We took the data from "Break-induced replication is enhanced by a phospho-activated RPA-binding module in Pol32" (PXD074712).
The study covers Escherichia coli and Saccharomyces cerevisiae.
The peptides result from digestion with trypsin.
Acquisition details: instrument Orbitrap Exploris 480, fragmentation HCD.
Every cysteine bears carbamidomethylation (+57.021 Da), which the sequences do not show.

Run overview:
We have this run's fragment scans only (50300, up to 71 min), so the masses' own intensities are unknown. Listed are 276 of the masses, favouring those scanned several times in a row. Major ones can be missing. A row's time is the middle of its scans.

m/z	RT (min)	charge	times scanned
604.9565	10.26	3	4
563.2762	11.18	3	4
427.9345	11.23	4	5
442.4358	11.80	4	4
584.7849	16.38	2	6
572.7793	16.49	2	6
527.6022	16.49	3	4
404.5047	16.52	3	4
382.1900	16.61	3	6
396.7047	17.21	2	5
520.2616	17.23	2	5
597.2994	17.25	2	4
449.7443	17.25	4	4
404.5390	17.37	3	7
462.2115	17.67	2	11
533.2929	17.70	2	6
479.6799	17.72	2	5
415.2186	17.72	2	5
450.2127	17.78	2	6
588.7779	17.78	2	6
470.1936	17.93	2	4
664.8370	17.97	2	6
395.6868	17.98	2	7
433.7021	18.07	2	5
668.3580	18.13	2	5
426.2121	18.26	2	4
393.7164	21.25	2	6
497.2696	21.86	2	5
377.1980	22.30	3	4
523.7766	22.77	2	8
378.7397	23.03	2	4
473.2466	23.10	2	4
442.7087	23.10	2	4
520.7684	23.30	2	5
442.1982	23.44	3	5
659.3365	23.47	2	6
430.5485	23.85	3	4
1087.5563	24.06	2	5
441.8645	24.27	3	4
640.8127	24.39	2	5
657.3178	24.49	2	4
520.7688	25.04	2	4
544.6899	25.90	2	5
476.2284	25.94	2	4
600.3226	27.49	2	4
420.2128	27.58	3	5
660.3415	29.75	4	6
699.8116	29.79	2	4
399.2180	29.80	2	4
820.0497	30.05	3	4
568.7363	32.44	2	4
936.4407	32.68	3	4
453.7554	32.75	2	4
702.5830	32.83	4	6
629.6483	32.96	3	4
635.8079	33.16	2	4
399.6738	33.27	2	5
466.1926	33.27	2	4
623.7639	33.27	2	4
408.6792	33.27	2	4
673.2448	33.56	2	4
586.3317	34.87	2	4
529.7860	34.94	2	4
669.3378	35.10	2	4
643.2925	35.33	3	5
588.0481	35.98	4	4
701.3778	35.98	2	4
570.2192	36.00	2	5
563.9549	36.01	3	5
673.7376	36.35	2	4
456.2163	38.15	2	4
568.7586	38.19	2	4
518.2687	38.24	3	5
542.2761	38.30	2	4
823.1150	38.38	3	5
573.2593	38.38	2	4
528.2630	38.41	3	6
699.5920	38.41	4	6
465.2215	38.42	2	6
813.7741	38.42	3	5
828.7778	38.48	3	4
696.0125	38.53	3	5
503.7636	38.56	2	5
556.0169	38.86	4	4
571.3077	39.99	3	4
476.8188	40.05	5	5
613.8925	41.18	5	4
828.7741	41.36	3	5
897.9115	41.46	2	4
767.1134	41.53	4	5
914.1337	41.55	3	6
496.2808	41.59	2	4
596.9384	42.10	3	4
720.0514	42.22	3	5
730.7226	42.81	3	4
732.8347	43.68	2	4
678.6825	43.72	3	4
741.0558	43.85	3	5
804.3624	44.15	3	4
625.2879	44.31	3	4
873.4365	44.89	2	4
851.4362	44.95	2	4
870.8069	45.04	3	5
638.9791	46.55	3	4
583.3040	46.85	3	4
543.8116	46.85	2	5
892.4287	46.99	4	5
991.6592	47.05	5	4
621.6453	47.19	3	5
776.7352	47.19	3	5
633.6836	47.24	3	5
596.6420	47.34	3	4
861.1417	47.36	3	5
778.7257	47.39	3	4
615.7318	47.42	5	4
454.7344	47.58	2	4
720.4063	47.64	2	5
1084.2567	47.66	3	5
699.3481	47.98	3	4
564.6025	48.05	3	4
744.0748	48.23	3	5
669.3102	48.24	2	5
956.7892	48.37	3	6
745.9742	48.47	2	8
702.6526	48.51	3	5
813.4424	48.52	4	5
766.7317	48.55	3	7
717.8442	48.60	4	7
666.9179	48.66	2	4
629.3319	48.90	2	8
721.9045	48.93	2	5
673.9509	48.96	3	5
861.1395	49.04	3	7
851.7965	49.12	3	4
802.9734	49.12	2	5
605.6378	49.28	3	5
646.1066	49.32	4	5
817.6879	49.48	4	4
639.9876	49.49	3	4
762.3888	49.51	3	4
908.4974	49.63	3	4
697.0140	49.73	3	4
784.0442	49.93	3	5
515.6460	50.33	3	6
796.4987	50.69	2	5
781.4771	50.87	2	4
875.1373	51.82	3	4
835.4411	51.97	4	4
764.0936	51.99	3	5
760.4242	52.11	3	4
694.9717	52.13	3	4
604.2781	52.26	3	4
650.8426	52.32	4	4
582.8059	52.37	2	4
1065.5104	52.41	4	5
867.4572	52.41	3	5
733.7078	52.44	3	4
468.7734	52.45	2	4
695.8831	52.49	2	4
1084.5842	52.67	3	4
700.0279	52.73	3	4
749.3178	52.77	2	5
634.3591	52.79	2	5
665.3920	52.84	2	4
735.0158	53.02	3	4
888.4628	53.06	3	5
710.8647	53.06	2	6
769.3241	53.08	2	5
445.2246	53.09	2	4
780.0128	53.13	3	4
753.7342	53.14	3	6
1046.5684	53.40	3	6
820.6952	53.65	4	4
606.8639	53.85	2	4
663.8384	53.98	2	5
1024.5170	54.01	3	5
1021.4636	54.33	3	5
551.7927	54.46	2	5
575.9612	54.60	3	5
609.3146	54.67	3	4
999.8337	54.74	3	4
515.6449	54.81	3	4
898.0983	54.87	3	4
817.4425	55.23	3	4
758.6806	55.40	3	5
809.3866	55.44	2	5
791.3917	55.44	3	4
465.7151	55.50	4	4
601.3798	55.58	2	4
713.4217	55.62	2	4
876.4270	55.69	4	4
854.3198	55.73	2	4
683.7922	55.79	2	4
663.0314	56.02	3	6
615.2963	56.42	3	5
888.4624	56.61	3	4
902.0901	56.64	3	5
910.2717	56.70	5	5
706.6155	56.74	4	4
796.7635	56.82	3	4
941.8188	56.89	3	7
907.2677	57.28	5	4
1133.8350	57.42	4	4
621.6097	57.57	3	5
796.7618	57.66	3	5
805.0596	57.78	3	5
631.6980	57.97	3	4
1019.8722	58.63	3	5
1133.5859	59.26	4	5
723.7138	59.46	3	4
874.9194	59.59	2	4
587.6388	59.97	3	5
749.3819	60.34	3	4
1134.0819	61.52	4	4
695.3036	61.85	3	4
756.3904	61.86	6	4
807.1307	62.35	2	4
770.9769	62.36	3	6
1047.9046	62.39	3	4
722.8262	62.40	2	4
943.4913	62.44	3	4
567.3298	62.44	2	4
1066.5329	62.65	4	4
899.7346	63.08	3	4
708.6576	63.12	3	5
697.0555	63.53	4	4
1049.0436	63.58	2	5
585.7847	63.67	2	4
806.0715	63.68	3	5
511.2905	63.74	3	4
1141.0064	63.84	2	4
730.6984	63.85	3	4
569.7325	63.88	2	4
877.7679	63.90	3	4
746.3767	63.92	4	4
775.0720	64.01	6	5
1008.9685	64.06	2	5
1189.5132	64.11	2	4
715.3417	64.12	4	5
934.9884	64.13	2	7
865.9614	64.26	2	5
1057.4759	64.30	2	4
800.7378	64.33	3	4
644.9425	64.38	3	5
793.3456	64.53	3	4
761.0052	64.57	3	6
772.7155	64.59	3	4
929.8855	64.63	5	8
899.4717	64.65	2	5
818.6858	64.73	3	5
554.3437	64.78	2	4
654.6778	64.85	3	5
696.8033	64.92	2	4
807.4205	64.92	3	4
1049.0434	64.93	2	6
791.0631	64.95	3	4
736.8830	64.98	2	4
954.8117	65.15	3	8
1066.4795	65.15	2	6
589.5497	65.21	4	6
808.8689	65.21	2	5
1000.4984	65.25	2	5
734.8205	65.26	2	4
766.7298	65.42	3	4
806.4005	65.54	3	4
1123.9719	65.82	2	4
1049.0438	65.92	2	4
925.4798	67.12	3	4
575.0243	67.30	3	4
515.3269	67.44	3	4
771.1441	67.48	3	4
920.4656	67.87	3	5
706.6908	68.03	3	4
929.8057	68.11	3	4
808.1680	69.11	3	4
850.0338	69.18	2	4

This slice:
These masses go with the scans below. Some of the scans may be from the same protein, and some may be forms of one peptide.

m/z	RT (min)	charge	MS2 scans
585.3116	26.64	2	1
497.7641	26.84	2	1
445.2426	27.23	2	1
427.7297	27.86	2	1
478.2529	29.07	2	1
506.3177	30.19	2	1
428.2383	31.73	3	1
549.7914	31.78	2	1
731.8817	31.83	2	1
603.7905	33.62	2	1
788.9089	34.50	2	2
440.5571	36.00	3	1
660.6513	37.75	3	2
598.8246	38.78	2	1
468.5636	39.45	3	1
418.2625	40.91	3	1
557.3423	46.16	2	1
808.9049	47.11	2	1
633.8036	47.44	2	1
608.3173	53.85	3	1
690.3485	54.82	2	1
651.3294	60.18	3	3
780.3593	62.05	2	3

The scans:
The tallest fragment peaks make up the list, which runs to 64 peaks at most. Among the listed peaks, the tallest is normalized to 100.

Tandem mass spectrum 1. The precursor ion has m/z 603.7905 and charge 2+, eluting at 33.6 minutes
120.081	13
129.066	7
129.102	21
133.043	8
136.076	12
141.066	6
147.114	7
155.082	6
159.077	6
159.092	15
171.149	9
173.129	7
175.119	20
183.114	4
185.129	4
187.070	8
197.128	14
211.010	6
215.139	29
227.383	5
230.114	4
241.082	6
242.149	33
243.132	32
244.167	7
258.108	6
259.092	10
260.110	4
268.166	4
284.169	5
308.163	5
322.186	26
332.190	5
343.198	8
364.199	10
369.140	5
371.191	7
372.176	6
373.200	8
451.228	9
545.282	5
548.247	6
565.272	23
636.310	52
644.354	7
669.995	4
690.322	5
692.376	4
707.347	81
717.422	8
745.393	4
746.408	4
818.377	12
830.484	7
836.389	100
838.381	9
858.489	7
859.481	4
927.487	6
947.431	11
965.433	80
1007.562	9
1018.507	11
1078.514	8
Ranked matches:
1) GALEEAANEFR (prob. 0.99)
From: Phosphoenolpyruvate-dependent phosphotransferase system (ptsP, P37177)
Assigned peaks: {"y1 +R": 175.119, "y2 +F": 322.186, "y3 +E": 451.228, "y4 +N": 565.272, "y5 +A": 636.310, "y6 +A": 707.347, "y7 +E": 836.389, "y8 +E": 965.433, "y9 +L": 1078.514, "b2 +GA": 129.066, "b3 +L": 242.149, "b4 +E": 371.191, "y4-NH3": 548.247, "y6-NH3": 690.322, "y7-H2O": 818.377, "a4": 343.198, "internal AL": 185.129, "internal LE-CO": 215.139, "internal EE-H2O": 241.082, "internal LE": 243.132, "internal EE": 259.092, "internal LEE": 372.176, "imm(F)": 120.081}

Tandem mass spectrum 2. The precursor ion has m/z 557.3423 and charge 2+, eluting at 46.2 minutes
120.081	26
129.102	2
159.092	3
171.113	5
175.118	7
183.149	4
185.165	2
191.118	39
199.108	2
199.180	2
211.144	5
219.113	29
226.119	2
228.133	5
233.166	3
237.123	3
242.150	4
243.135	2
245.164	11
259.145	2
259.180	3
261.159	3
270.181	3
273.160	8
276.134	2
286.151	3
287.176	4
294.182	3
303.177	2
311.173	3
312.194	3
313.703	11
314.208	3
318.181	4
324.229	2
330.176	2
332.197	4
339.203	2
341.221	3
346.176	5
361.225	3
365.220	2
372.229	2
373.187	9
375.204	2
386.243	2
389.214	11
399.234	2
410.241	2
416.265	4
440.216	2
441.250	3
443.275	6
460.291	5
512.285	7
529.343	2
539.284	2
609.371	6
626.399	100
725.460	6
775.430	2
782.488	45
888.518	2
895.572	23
Ranked matches:
1) AFLGVPIIQR (prob. 0.99)
From: Phosphoenolpyruvate-dependent phosphotransferase system (ptsP, P37177)
Assigned peaks: {"y1 +R": 175.118, "y2 +Q": 303.177, "y3 +I": 416.265, "y4 +I": 529.343, "y5 +P": 626.399, "y5++": 313.703, "y6 +V": 725.460, "y7 +G": 782.488, "y8 +L": 895.572, "b2 +AF": 219.113, "b3 +L": 332.197, "b4 +G": 389.214, "y2-NH3": 286.151, "y3-NH3": 399.234, "y5-NH3": 609.371, "a2": 191.118, "a4": 361.225, "internal LG": 171.113, "internal PI-CO": 183.149, "internal PI": 211.144, "internal FL-CO": 233.166, "internal IQ": 242.150, "internal FL": 261.159, "internal LGV": 270.181, "internal FLG": 318.181, "internal PII": 324.229, "imm(F)": 120.081}

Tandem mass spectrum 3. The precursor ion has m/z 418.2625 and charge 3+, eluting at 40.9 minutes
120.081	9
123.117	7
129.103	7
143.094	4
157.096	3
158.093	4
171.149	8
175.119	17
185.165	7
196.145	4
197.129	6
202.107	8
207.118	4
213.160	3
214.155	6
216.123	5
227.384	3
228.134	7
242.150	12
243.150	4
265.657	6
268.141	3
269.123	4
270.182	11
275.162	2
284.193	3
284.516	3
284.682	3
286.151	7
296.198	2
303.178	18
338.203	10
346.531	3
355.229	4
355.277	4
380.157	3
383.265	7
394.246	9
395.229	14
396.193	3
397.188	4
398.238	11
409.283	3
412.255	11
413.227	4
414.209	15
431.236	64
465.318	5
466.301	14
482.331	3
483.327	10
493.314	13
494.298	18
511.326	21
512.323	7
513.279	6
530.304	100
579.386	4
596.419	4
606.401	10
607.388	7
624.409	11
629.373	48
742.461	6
Ranked matches:
1) QLLGVLVVQQR (prob. 0.99)
From: Phosphoenolpyruvate-dependent phosphotransferase system (ptsP, P37177)
Assigned peaks: {"y1 +R": 175.119, "y2 +Q": 303.178, "y3 +Q": 431.236, "y3++": 216.123, "y4 +V": 530.304, "y4++": 265.657, "y5 +V": 629.373, "y6 +L": 742.461, "b2 +QL": 242.150, "b3 +L": 355.229, "b4 +G": 412.255, "b5 +V": 511.326, "b6 +L": 624.409, "y1-NH3": 158.093, "y2-NH3": 286.151, "y3-H2O": 413.227, "y3-NH3": 414.209, "y4-NH3": 513.279, "b3-NH3": 338.203, "b4-H2O": 394.246, "b4-NH3": 395.229, "b5-H2O": 493.314, "b5-NH3": 494.298, "b6-H2O": 606.401, "b6-NH3": 607.388, "a2": 214.155, "a5": 483.327, "internal GV-CO": 129.103, "internal GV": 157.096, "internal VL-CO": 185.165, "internal VL": 213.160, "internal VQ": 228.134, "internal LGV": 270.182, "internal LLGV": 383.265}

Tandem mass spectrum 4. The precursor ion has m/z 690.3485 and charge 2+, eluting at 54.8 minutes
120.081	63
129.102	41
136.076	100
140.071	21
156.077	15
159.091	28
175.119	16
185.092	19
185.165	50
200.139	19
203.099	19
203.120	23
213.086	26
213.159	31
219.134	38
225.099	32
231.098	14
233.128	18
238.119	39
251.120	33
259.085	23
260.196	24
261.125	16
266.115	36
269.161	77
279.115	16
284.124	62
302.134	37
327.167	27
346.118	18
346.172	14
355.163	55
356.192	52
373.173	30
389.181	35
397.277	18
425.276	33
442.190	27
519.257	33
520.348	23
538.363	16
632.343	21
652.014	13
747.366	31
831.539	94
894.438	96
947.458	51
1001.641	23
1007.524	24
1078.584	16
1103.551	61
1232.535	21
Ranked matches:
1) ETAAIFDLYSHL (prob. 0.99)
From: Phosphoenolpyruvate-dependent phosphotransferase system (ptsP, P37177)
Assigned peaks: {"y2 +HL": 269.161, "y3 +S": 356.192, "y4 +Y": 519.257, "y5 +L": 632.343, "y6 +D": 747.366, "y7 +F": 894.438, "y8 +I": 1007.524, "b2 +ET": 231.098, "b3 +A": 302.134, "b4 +A": 373.173, "b2-H2O": 213.086, "b3-H2O": 284.124, "b4-H2O": 355.163, "a2": 203.099, "internal SH": 225.099, "imm(F)": 120.081, "imm(Y)": 136.076}

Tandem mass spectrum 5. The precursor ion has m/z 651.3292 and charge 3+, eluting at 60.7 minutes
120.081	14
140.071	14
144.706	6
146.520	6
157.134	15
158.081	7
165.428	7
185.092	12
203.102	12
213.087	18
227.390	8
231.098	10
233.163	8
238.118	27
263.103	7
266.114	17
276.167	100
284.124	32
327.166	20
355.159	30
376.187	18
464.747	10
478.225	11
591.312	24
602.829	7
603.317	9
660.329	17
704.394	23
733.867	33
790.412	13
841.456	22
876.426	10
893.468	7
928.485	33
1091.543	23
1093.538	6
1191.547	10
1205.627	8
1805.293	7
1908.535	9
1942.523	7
Relative to scan 4, the neutral mass is about 572.28 Da heavier. Shared peaks include scan 4's b2. Shifted by that mass: scan 4's y2 to 841.456 (y7 here), y3 to 928.485 (y8 here), y4 to 1091.543 (y9 here).
Ranked matches:
1) ETAAIFDLYSHLLSDTR (prob. 0.99)
From: Phosphoenolpyruvate-dependent phosphotransferase system (ptsP, P37177)
Assigned peaks: {"y2 +TR": 276.167, "y4 +SD": 478.225, "y5 +L": 591.312, "y6 +L": 704.394, "y7 +H": 841.456, "y8 +S": 928.485, "y8++": 464.747, "y9 +Y": 1091.543, "y10++ +L": 602.829, "y11++ +D": 660.329, "y12++ +F": 733.867, "y13++ +I": 790.412, "b2 +ET": 231.098, "b2-H2O": 213.087, "b3-H2O": 284.124, "b4-H2O": 355.159, "b10-H2O": 1093.538, "a2": 203.102, "internal FD": 263.103, "internal IFD": 376.187, "imm(F)": 120.081}

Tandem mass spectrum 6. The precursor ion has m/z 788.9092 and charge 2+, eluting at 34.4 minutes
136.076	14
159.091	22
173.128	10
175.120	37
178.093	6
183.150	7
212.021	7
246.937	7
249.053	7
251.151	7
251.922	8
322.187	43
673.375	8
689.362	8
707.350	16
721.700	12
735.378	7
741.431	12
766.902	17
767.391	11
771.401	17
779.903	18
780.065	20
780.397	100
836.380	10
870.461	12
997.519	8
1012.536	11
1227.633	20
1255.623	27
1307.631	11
Against scan 1, the neutral mass is about 370.24 Da heavier. Recurring here: that scan's y1, y2, y6 and y7. Shifted by that mass: scan 1's b4 to 741.431 (b7 here).
Ranked matches:
1) RLTGALEEAANEFR (prob. 0.80)
From: Phosphoenolpyruvate-dependent phosphotransferase system (ptsP, P37177), if the peptide is right
Assigned peaks: {"y1 +R": 175.120, "y2 +F": 322.187, "y6": 707.350, "y7 +E": 836.380, "y12": 1307.631, "b7": 741.431, "b8 +E": 870.461, "b10 +AA": 1012.536, "b12 +NE": 1255.623, "a12": 1227.633, "parent-H2O++": 779.903, "parent-NH3++": 780.397}

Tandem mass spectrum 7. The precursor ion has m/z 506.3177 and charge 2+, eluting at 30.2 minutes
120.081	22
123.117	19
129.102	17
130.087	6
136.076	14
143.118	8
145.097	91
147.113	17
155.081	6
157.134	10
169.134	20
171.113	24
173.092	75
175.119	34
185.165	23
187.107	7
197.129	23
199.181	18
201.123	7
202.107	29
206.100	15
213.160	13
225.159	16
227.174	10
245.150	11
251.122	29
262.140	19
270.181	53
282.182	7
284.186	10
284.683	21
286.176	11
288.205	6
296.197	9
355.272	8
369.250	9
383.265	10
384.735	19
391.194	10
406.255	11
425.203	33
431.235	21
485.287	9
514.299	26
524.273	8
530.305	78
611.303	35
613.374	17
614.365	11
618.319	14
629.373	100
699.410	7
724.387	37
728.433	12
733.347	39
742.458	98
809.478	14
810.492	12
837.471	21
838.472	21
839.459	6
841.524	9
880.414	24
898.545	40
Compared with scan 3, the neutral mass is about 241.14 Da lighter. The peaks in common include that scan's y1, y3, y4, y5 and y6. Moved by the same mass: scan 3's b4 to 171.113 (b2 here), b5 to 270.181 (b3 here), b6 to 383.265 (b4 here).
Ranked matches:
1) LGVLVVQQR (prob. 0.99)
From: Phosphoenolpyruvate-dependent phosphotransferase system (ptsP, P37177)
Assigned peaks: {"y1 +R": 175.119, "y3 +QQ": 431.235, "y4 +V": 530.305, "y5 +V": 629.373, "y6 +L": 742.458, "y7 +V": 841.524, "y8 +G": 898.545, "b2 +LG": 171.113, "b3 +V": 270.181, "b4 +L": 383.265, "a2": 143.118, "a4": 355.272, "internal GVLV": 369.250}

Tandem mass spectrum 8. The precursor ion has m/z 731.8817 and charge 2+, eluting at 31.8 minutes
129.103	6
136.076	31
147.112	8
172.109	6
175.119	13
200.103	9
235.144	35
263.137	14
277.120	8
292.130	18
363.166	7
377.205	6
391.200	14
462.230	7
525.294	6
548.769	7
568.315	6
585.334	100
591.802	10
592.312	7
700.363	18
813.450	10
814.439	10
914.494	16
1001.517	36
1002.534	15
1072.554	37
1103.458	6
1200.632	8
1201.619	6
Ranked matches:
1) VYQASTLDPALER (prob. 0.99)
From: Phosphoenolpyruvate-dependent phosphotransferase system (ptsP, P37177)
Assigned peaks: {"y1 +R": 175.119, "y5": 585.334, "y6 +D": 700.363, "y7 +L": 813.450, "y8 +T": 914.494, "y9 +S": 1001.517, "y10 +A": 1072.554, "y11 +Q": 1200.632, "b2 +VY": 263.137, "b3 +Q": 391.200, "b4 +A": 462.230, "y5-NH3": 568.315, "y11-H2O++": 591.802, "y11-NH3++": 592.312, "a2": 235.144, "internal QA-CO": 172.109, "internal QA": 200.103, "internal YQ": 292.130, "internal YQA": 363.166, "imm(Y)": 136.076}

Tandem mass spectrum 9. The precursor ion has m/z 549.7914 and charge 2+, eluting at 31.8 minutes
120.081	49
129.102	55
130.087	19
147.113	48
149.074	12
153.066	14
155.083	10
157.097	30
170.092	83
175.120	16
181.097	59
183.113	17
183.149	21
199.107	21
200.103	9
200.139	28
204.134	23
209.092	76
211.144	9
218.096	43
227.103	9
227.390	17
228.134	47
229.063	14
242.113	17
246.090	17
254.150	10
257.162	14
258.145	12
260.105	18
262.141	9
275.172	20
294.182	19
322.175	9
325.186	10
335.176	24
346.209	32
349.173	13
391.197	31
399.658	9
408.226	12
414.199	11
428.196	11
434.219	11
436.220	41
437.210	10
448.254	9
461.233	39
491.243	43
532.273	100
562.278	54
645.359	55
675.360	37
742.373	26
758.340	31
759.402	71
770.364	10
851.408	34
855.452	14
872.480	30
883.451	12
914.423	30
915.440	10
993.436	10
Ranked matches:
1) EPINLADAQK (prob. 0.99)
From: Phosphoenolpyruvate-dependent phosphotransferase system (ptsP, P37177)
Assigned peaks: {"y1 +K": 147.113, "y2 +Q": 275.172, "y3 +A": 346.209, "y4 +D": 461.233, "y5 +A": 532.273, "y6 +L": 645.359, "y7 +N": 759.402, "y8 +I": 872.480, "b2 +EP": 227.103, "y1-H2O": 129.102, "y1-NH3": 130.087, "y2-H2O": 257.162, "y2-NH3": 258.145, "y7-NH3": 742.373, "y8-NH3": 855.452, "b2-H2O": 209.092, "b3-H2O": 322.175, "b4-H2O": 436.220, "a2": 199.107, "internal PIN": 325.186, "internal NLAD": 414.199}

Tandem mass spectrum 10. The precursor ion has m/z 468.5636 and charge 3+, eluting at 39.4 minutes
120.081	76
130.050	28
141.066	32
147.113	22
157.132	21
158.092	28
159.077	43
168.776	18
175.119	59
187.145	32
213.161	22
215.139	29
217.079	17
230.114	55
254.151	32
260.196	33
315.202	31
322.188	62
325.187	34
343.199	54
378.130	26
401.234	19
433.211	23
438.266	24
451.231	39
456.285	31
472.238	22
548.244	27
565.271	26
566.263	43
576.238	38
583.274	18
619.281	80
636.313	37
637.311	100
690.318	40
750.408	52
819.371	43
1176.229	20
Ranked matches: not identified

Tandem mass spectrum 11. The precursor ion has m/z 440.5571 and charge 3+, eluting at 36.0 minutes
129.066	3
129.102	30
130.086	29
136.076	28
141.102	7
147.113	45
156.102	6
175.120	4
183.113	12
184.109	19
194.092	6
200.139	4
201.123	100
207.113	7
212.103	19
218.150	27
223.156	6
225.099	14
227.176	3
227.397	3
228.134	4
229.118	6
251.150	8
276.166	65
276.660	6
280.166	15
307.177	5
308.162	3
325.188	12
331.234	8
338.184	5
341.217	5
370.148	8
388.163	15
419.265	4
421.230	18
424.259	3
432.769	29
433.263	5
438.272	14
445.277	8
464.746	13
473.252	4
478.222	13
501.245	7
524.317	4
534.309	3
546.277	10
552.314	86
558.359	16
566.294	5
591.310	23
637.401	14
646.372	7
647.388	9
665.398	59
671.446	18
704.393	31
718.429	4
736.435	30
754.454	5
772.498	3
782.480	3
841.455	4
Against scan 5, this peptide measures about 632.32 Da lighter. Recurring here: scan 5's y2, y4, y5, y6, y7 and y8++.
Ranked matches:
1) DLYSHLLSDTR (prob. 0.99)
From: Phosphoenolpyruvate-dependent phosphotransferase system (ptsP, P37177)
Assigned peaks: {"y1 +R": 175.120, "y2 +T": 276.166, "y4 +SD": 478.222, "y5 +L": 591.310, "y6 +L": 704.393, "y7 +H": 841.455, "y7++": 421.230, "y8++ +S": 464.746, "y9++ +Y": 546.277, "b2 +DL": 229.118, "a2": 201.123, "internal SHL": 338.184, "internal YSH-H2O": 370.148, "internal YSH": 388.163, "internal LYSH": 501.245, "imm(Y)": 136.076}

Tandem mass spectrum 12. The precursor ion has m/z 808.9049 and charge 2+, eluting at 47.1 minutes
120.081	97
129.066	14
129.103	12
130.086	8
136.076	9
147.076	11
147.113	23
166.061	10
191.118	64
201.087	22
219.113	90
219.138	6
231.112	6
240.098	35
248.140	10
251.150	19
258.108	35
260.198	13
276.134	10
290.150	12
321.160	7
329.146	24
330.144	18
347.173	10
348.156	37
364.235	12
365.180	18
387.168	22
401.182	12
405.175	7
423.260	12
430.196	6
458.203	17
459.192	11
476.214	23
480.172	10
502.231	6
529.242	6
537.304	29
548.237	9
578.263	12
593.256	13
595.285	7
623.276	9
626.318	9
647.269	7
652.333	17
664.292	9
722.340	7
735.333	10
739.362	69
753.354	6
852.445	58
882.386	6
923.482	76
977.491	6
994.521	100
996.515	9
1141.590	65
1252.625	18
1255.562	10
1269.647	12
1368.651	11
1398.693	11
Ranked matches:
1) FAEQFAALSDNYLK (prob. 0.99)
From: Phosphoenolpyruvate-dependent phosphotransferase system (ptsP, P37177)
Assigned peaks: {"y1 +K": 147.113, "y2 +L": 260.198, "y3 +Y": 423.260, "y4 +N": 537.304, "y5 +D": 652.333, "y6 +S": 739.362, "y7 +L": 852.445, "y8 +A": 923.482, "y9 +A": 994.521, "y10 +F": 1141.590, "y11 +Q": 1269.647, "y12 +E": 1398.693, "b2 +FA": 219.113, "b3 +E": 348.156, "b4 +Q": 476.214, "y1-H2O": 129.103, "y1-NH3": 130.086, "y6-NH3": 722.340, "y9-NH3": 977.491, "y11-NH3": 1252.625, "y11-H2O++": 626.318, "b3-H2O": 330.144, "b4-H2O": 458.203, "b4-NH3": 459.192, "a2": 191.118, "internal AE": 201.087, "internal EQ-H2O": 240.098, "internal QF-CO": 248.140, "internal EQ": 258.108, "internal QF": 276.134, "internal FAA": 290.150, "internal AEQ": 329.146, "internal QFA": 347.173, "internal EQF-H2O": 387.168, "internal EQF": 405.175, "internal LSDN": 430.196, "internal SDNY": 480.172, "imm(F)": 120.081, "imm(Y)": 136.076}

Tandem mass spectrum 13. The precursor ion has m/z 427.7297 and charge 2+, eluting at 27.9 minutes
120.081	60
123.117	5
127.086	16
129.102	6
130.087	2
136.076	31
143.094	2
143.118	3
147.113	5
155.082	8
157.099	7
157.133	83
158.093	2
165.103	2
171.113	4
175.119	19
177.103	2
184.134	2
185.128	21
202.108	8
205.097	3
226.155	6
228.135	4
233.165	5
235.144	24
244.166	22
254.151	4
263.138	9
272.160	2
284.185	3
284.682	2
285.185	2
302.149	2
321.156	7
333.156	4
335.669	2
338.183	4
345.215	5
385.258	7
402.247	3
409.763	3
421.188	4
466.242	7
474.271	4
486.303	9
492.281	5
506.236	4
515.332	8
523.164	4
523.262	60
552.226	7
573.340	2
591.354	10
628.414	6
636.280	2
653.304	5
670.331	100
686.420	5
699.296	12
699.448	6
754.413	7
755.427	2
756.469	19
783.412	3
Ranked matches:
1) ALFGQYR (prob. 0.99)
From: Phosphoenolpyruvate-dependent phosphotransferase system (ptsP, P37177)
Assigned peaks: {"y1 +R": 175.119, "y2 +Y": 338.183, "y3 +Q": 466.242, "y4 +G": 523.262, "y5 +F": 670.331, "y5++": 335.669, "y6 +L": 783.412, "b2 +AL": 185.128, "y1-NH3": 158.093, "y2-NH3": 321.156, "y4-NH3": 506.236, "y5-NH3": 653.304, "a2": 157.133, "internal FG-CO": 177.103, "internal FG": 205.097, "internal FGQ": 333.156, "imm(F)": 120.081, "imm(Y)": 136.076}

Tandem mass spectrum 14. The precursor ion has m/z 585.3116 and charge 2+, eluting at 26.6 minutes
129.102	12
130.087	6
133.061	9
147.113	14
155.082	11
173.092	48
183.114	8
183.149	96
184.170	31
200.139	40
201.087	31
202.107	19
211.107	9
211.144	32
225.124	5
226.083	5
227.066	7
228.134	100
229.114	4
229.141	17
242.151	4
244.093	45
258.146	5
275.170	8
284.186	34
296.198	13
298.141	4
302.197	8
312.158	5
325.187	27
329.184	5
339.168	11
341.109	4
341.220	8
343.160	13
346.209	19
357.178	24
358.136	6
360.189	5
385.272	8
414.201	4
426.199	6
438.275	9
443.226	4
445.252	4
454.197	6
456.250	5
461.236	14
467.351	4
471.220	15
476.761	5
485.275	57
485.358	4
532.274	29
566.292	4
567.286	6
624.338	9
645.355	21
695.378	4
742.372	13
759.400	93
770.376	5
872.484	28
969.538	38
Relative to scan 9, the neutral mass is about 71.04 Da heavier. Shared peaks include scan 9's y1, y2, y3, y4, y5, y6, y7 and y8. Moved by the same mass: scan 9's b2 to 298.141 (b3 here).
Ranked matches:
1) AEPINLADAQK (prob. 0.99)
From: Phosphoenolpyruvate-dependent phosphotransferase system (ptsP, P37177)
Assigned peaks: {"y1 +K": 147.113, "y2 +Q": 275.170, "y3 +A": 346.209, "y4 +D": 461.236, "y5 +A": 532.274, "y6 +L": 645.355, "y7 +N": 759.400, "y8 +I": 872.484, "y9 +P": 969.538, "y9++": 485.275, "b2 +AE": 201.087, "b3 +P": 298.141, "y1-H2O": 129.102, "y1-NH3": 130.087, "y2-NH3": 258.146, "y3-NH3": 329.184, "y4-H2O": 443.226, "y7-NH3": 742.372, "y9-NH3++": 476.761, "a2": 173.092, "internal PIN": 325.187, "internal INL": 341.220, "internal NLAD": 414.201, "internal PINL": 438.275, "internal PINLAD": 624.338}

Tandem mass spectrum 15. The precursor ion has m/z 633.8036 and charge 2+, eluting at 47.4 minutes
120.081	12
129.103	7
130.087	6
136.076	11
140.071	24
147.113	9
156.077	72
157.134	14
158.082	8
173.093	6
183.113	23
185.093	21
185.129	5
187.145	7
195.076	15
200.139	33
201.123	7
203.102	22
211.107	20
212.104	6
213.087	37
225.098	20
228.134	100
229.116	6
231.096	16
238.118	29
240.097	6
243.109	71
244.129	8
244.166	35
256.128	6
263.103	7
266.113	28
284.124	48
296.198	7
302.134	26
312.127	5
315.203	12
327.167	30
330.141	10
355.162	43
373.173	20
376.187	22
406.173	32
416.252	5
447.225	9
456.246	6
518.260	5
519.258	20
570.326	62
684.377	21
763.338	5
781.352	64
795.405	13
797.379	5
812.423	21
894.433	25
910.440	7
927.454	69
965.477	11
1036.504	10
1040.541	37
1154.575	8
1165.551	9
Relative to scan 4, the neutral mass is about 113.09 Da lighter. Recurring here: scan 4's b2, b3 and b4. Shifted by that mass: scan 4's y2 to 156.077 (y1 here), y3 to 243.109 (y2 here), y4 to 406.173 (y3 here), y5 to 519.258 (y4 here), y7 to 781.352 (y6 here).
Ranked matches:
1) ETAAIFDLYSH (prob. 0.99)
From: Phosphoenolpyruvate-dependent phosphotransferase system (ptsP, P37177)
Assigned peaks: {"y1 +H": 156.077, "y2 +S": 243.109, "y3 +Y": 406.173, "y4 +L": 519.258, "y6 +FD": 781.352, "y7 +I": 894.433, "y8 +A": 965.477, "y9 +A": 1036.504, "b2 +ET": 231.096, "b3 +A": 302.134, "b4 +A": 373.173, "y2-H2O": 225.098, "y6-H2O": 763.338, "b2-H2O": 213.087, "b3-H2O": 284.124, "b4-H2O": 355.162, "a2": 203.102, "internal AI-CO": 157.134, "internal TA": 173.093, "internal AI": 185.129, "internal DL-CO": 201.123, "internal DL": 229.116, "internal TAA": 244.129, "internal FD": 263.103, "internal IFD": 376.187, "internal AIFD": 447.225, "imm(F)": 120.081, "imm(Y)": 136.076}

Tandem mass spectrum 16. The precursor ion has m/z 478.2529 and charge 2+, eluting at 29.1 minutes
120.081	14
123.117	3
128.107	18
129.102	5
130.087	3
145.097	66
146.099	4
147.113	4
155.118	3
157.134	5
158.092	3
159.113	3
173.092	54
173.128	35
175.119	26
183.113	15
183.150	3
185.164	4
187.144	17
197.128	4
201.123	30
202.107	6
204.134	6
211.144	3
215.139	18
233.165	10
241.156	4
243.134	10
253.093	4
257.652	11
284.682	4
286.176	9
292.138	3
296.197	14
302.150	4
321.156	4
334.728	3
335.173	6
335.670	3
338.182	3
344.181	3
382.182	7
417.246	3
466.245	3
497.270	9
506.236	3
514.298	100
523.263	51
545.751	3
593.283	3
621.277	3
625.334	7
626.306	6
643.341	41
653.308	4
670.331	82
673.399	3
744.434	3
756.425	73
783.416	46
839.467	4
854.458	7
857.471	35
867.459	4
Against scan 13, the neutral mass is about 101.05 Da heavier. Recurring here: scan 13's y1, y2, y3, y4, y5, y5++ and y6. Moved by the same mass: scan 13's b2 to 286.176 (b3 here).
Ranked matches:
1) TALFGQYR (prob. 0.99)
From: Phosphoenolpyruvate-dependent phosphotransferase system (ptsP, P37177)
Assigned peaks: {"y1 +R": 175.119, "y2 +Y": 338.182, "y3 +Q": 466.245, "y4 +G": 523.263, "y5 +F": 670.331, "y5++": 335.670, "y6 +L": 783.416, "y7 +A": 854.458, "b2 +TA": 173.092, "b3 +L": 286.176, "y1-NH3": 158.092, "y2-NH3": 321.156, "y4-NH3": 506.236, "y5-NH3": 653.308, "a2": 145.097, "imm(F)": 120.081, "a2 M+1": 146.099}

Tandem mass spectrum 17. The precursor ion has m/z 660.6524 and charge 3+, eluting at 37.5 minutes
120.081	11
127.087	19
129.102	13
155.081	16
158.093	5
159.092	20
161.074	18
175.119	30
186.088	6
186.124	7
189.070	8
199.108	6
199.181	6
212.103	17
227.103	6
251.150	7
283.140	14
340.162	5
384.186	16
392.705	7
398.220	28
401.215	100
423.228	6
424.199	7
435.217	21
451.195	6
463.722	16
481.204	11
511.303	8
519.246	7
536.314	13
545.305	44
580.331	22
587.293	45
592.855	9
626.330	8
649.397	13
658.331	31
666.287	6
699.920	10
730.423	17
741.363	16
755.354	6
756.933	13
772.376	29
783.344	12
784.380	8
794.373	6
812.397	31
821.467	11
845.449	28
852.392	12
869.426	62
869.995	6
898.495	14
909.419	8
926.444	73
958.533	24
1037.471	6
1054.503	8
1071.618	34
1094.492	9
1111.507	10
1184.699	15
Ranked matches:
1) LFHLDDANQGPNAWPER (prob. 0.99)
From: Phosphoenolpyruvate-dependent phosphotransferase system (ptsP, P37177)
Assigned peaks: {"y1 +R": 175.119, "y3 +PE": 401.215, "y4 +W": 587.293, "y5 +A": 658.331, "y6 +N": 772.376, "y7 +P": 869.426, "y7++": 435.217, "b3 +LFH": 398.220, "b4 +L": 511.303, "b5 +D": 626.330, "b6 +D": 741.363, "b7 +A": 812.397, "b8 +N": 926.444, "b8++": 463.722, "b9 +Q": 1054.503, "b10 +G": 1111.507, "y1-NH3": 158.093, "y3-NH3": 384.186, "y6-NH3": 755.354, "y7-NH3": 852.392, "b8-NH3": 909.419, "b9-NH3": 1037.471, "b10-NH3": 1094.492, "internal GP-CO": 127.087, "internal GP": 155.081, "internal AN": 186.088, "internal PE-CO": 199.108, "internal PN": 212.103, "internal PE": 227.103, "internal HL": 251.150, "internal QGP": 283.140, "internal GPNA": 340.162, "internal HLDD": 481.204, "imm(F)": 120.081, "imm(W)": 159.092}

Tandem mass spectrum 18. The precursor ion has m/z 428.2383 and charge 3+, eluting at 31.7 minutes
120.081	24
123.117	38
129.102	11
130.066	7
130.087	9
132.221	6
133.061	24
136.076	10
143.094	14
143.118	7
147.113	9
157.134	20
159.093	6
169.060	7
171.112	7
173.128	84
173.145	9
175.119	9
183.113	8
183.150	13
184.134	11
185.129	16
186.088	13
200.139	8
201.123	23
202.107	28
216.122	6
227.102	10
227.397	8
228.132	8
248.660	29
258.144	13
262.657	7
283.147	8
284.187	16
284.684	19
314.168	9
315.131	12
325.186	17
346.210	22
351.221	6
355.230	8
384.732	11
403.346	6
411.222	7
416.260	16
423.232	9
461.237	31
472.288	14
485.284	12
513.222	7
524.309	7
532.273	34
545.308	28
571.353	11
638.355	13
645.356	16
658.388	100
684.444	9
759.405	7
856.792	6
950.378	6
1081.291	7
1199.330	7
Compared with scan 14, the neutral mass is about 113.08 Da heavier. The peaks in common include that scan's y1, y3, y4, y5, y6 and y7. Moved by the same mass: scan 14's b2 to 314.168 (b3 here), b3 to 411.222 (b4 here).
Ranked matches:
1) LAEPINLADAQK (prob. 0.99)
From: Phosphoenolpyruvate-dependent phosphotransferase system (ptsP, P37177)
Assigned peaks: {"y1 +K": 147.113, "y3 +AQ": 346.210, "y4 +D": 461.237, "y5 +A": 532.273, "y6 +L": 645.356, "y7 +N": 759.405, "b2 +LA": 185.129, "b3 +E": 314.168, "b4 +P": 411.222, "b5 +I": 524.309, "b6 +N": 638.355, "y1-H2O": 129.102, "y1-NH3": 130.087, "y2-NH3": 258.144, "a2": 157.134, "internal DAQ": 315.131, "internal PIN": 325.186}

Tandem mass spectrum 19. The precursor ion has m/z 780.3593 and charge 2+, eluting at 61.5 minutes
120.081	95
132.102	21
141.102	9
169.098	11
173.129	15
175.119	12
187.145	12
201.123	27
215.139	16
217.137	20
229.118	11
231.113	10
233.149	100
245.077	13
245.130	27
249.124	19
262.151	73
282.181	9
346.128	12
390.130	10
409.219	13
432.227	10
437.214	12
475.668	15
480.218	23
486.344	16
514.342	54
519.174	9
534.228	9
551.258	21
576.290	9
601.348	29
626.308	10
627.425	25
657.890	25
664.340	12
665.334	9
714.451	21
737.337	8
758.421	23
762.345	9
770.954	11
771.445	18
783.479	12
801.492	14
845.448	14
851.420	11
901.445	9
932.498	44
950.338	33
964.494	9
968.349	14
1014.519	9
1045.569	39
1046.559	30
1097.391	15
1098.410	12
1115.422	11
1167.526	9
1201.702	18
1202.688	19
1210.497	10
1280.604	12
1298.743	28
Ranked matches:
1) QYDESEESFLVTL (prob. 0.85)
From: Phosphoenolpyruvate-dependent phosphotransferase system (ptsP, P37177)
Assigned peaks: {"y1 +L": 132.102, "y2 +T": 233.149, "b8": 968.349, "b9 +F": 1115.422, "y2-H2O": 215.139, "b3-NH3": 390.130, "b4-NH3": 519.174, "b8-H2O": 950.338, "b9-H2O": 1097.391, "b9-NH3": 1098.410, "b10-H2O": 1210.497, "internal ESE": 346.128, "imm(F)": 120.081}

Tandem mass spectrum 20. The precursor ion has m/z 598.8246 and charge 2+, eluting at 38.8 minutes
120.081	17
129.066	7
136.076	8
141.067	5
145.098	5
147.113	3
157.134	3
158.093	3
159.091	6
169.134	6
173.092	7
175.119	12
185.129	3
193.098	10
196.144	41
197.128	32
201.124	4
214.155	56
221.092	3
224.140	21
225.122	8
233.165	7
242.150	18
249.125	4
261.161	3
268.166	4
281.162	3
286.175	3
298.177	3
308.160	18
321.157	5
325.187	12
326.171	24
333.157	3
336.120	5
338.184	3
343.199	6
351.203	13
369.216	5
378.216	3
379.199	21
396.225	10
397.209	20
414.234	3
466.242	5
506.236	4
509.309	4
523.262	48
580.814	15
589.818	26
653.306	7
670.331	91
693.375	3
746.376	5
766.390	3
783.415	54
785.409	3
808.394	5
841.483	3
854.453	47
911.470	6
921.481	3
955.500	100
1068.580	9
Relative to scan 16, the neutral mass is about 241.14 Da heavier. The peaks in common include that scan's y1, y2, y3, y4, y5, y6 and y7. Shifted by that mass: that scan's b2 to 414.234 (b4 here).
Ranked matches:
1) QLTALFGQYR (prob. 0.99)
From: Phosphoenolpyruvate-dependent phosphotransferase system (ptsP, P37177)
Assigned peaks: {"y1 +R": 175.119, "y2 +Y": 338.184, "y3 +Q": 466.242, "y4 +G": 523.262, "y5 +F": 670.331, "y6 +L": 783.415, "y7 +A": 854.453, "y8 +T": 955.500, "y9 +L": 1068.580, "b2 +QL": 242.150, "b3 +T": 343.199, "b4 +A": 414.234, "y1-NH3": 158.093, "y2-NH3": 321.157, "y4-NH3": 506.236, "y5-NH3": 653.306, "y6-NH3": 766.390, "b2-H2O": 224.140, "b2-NH3": 225.122, "b3-H2O": 325.187, "b3-NH3": 326.171, "b4-H2O": 396.225, "b4-NH3": 397.209, "b5-H2O": 509.309, "a2": 214.155, "parent-H2O++": 589.818, "internal TA-CO": 145.098, "internal AL-CO": 157.134, "internal TA": 173.092, "internal AL": 185.129, "internal LF-CO": 233.165, "internal LF": 261.161, "internal LTA-H2O": 268.166, "internal LTA": 286.175, "internal FGQ": 333.157, "imm(F)": 120.081, "imm(Y)": 136.076}

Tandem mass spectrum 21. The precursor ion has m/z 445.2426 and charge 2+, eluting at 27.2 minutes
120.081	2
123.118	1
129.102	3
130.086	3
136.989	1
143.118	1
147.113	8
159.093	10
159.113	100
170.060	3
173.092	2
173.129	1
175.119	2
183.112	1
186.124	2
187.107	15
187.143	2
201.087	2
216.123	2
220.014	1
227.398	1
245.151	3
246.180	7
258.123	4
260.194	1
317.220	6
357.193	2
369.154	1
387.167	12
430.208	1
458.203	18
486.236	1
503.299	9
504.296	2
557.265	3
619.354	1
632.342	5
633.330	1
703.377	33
Ranked matches:
1) SVAEWAVK (prob. 0.99)
From: Phosphoenolpyruvate-dependent phosphotransferase system (ptsP, P37177)
Assigned peaks: {"y1 +K": 147.113, "y2 +V": 246.180, "y3 +A": 317.220, "y4 +W": 503.299, "y5 +E": 632.342, "y6 +A": 703.377, "b2 +SV": 187.107, "y1-H2O": 129.102, "y1-NH3": 130.086, "a2": 159.113, "internal AE-CO": 173.092, "internal AE": 201.087, "internal WA": 258.123, "internal WAV": 357.193, "internal AEW-H2O": 369.154, "internal AEW": 387.167, "internal AEWA": 458.203, "internal VAEW": 486.236, "imm(W)": 159.093}

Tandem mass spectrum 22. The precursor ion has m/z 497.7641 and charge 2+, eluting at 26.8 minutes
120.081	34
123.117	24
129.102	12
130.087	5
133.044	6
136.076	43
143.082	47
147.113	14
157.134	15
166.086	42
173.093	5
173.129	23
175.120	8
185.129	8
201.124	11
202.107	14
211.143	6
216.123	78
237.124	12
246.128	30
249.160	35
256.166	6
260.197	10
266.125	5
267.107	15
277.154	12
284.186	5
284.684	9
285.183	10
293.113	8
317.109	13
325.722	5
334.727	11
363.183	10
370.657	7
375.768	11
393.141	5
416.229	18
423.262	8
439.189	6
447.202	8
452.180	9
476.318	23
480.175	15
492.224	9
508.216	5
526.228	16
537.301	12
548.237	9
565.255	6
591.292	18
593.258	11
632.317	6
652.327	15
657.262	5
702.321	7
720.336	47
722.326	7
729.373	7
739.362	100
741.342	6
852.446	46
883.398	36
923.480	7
Against scan 12, this peptide measures about 622.28 Da lighter. Recurring here: that scan's y1, y2, y3, y4, y5, y6, y7 and y8.
Ranked matches:
1) AALSDNYLK (prob. 0.99)
From: Phosphoenolpyruvate-dependent phosphotransferase system (ptsP, P37177)
Assigned peaks: {"y1 +K": 147.113, "y2 +L": 260.197, "y3 +Y": 423.262, "y4 +N": 537.301, "y5 +D": 652.327, "y6 +S": 739.362, "y7 +L": 852.446, "y8 +A": 923.480, "b2 +AA": 143.082, "b3 +L": 256.166, "y1-H2O": 129.102, "y1-NH3": 130.087, "y6-NH3": 722.326, "internal SDN": 317.109, "internal DNY": 393.141, "internal SDNY": 480.175, "imm(Y)": 136.076}

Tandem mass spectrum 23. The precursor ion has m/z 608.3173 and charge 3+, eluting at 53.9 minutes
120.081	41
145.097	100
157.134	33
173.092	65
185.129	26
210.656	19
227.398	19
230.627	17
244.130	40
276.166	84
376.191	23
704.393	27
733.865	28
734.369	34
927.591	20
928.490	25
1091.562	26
Against scan 5, this peptide measures about 129.04 Da lighter. Recurring here: that scan's y2, y6, y8, y9 and y12++.
Ranked matches:
1) TAAIFDLYSHLLSDTR (prob. 0.90)
From: Phosphoenolpyruvate-dependent phosphotransferase system (ptsP, P37177)
Assigned peaks: {"y2 +TR": 276.166, "y6": 704.393, "y8 +SH": 928.490, "y9 +Y": 1091.562, "y12++ +FDL": 733.865, "b2 +TA": 173.092, "b3 +A": 244.130, "a2": 145.097, "internal AI-CO": 157.134, "internal AI": 185.129, "imm(F)": 120.081, "y12++ M+1": 734.369}

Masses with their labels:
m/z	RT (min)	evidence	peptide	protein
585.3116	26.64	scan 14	AEPINLADAQK	ptsP
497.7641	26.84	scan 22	AALSDNYLK	ptsP
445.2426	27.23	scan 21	SVAEWAVK	ptsP
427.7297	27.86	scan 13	ALFGQYR	ptsP
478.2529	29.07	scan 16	TALFGQYR	ptsP
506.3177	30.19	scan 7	LGVLVVQQR	ptsP
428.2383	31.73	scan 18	LAEPINLADAQK	ptsP
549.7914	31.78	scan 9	EPINLADAQK	ptsP
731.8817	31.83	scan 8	VYQASTLDPALER	ptsP
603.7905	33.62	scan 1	GALEEAANEFR	ptsP
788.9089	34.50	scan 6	RLTGALEEAANEFR (uncertain)	ptsP, if the peptide is right
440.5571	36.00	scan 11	DLYSHLLSDTR	ptsP
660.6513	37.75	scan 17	LFHLDDANQGPNAWPER	ptsP
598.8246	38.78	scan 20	QLTALFGQYR	ptsP
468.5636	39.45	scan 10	unlabelled	-
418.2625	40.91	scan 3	QLLGVLVVQQR	ptsP
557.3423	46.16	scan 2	AFLGVPIIQR	ptsP
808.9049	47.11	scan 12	FAEQFAALSDNYLK	ptsP
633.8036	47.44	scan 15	ETAAIFDLYSH	ptsP
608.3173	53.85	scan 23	TAAIFDLYSHLLSDTR	ptsP
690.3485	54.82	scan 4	ETAAIFDLYSHL	ptsP
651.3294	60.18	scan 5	ETAAIFDLYSHLLSDTR	ptsP
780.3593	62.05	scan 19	QYDESEESFLVTL	ptsP

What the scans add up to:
- Scans 1, 2, 3, 4, 5, 7, 8, 9, 11, 12, 13, 14, 15, 16, 17, 18, 19, 20, 21, 22 and 23: 21 peptides of Phosphoenolpyruvate-dependent phosphotransferase system (ptsP, P37177). These scans cover residues 81-92, 109-118, 120-130, 134-146, 158-167, 197-209, 214-224, 237-253, 266-273, 279-292 and 306-322 of its 748 residues. Scan 6 may belong here too.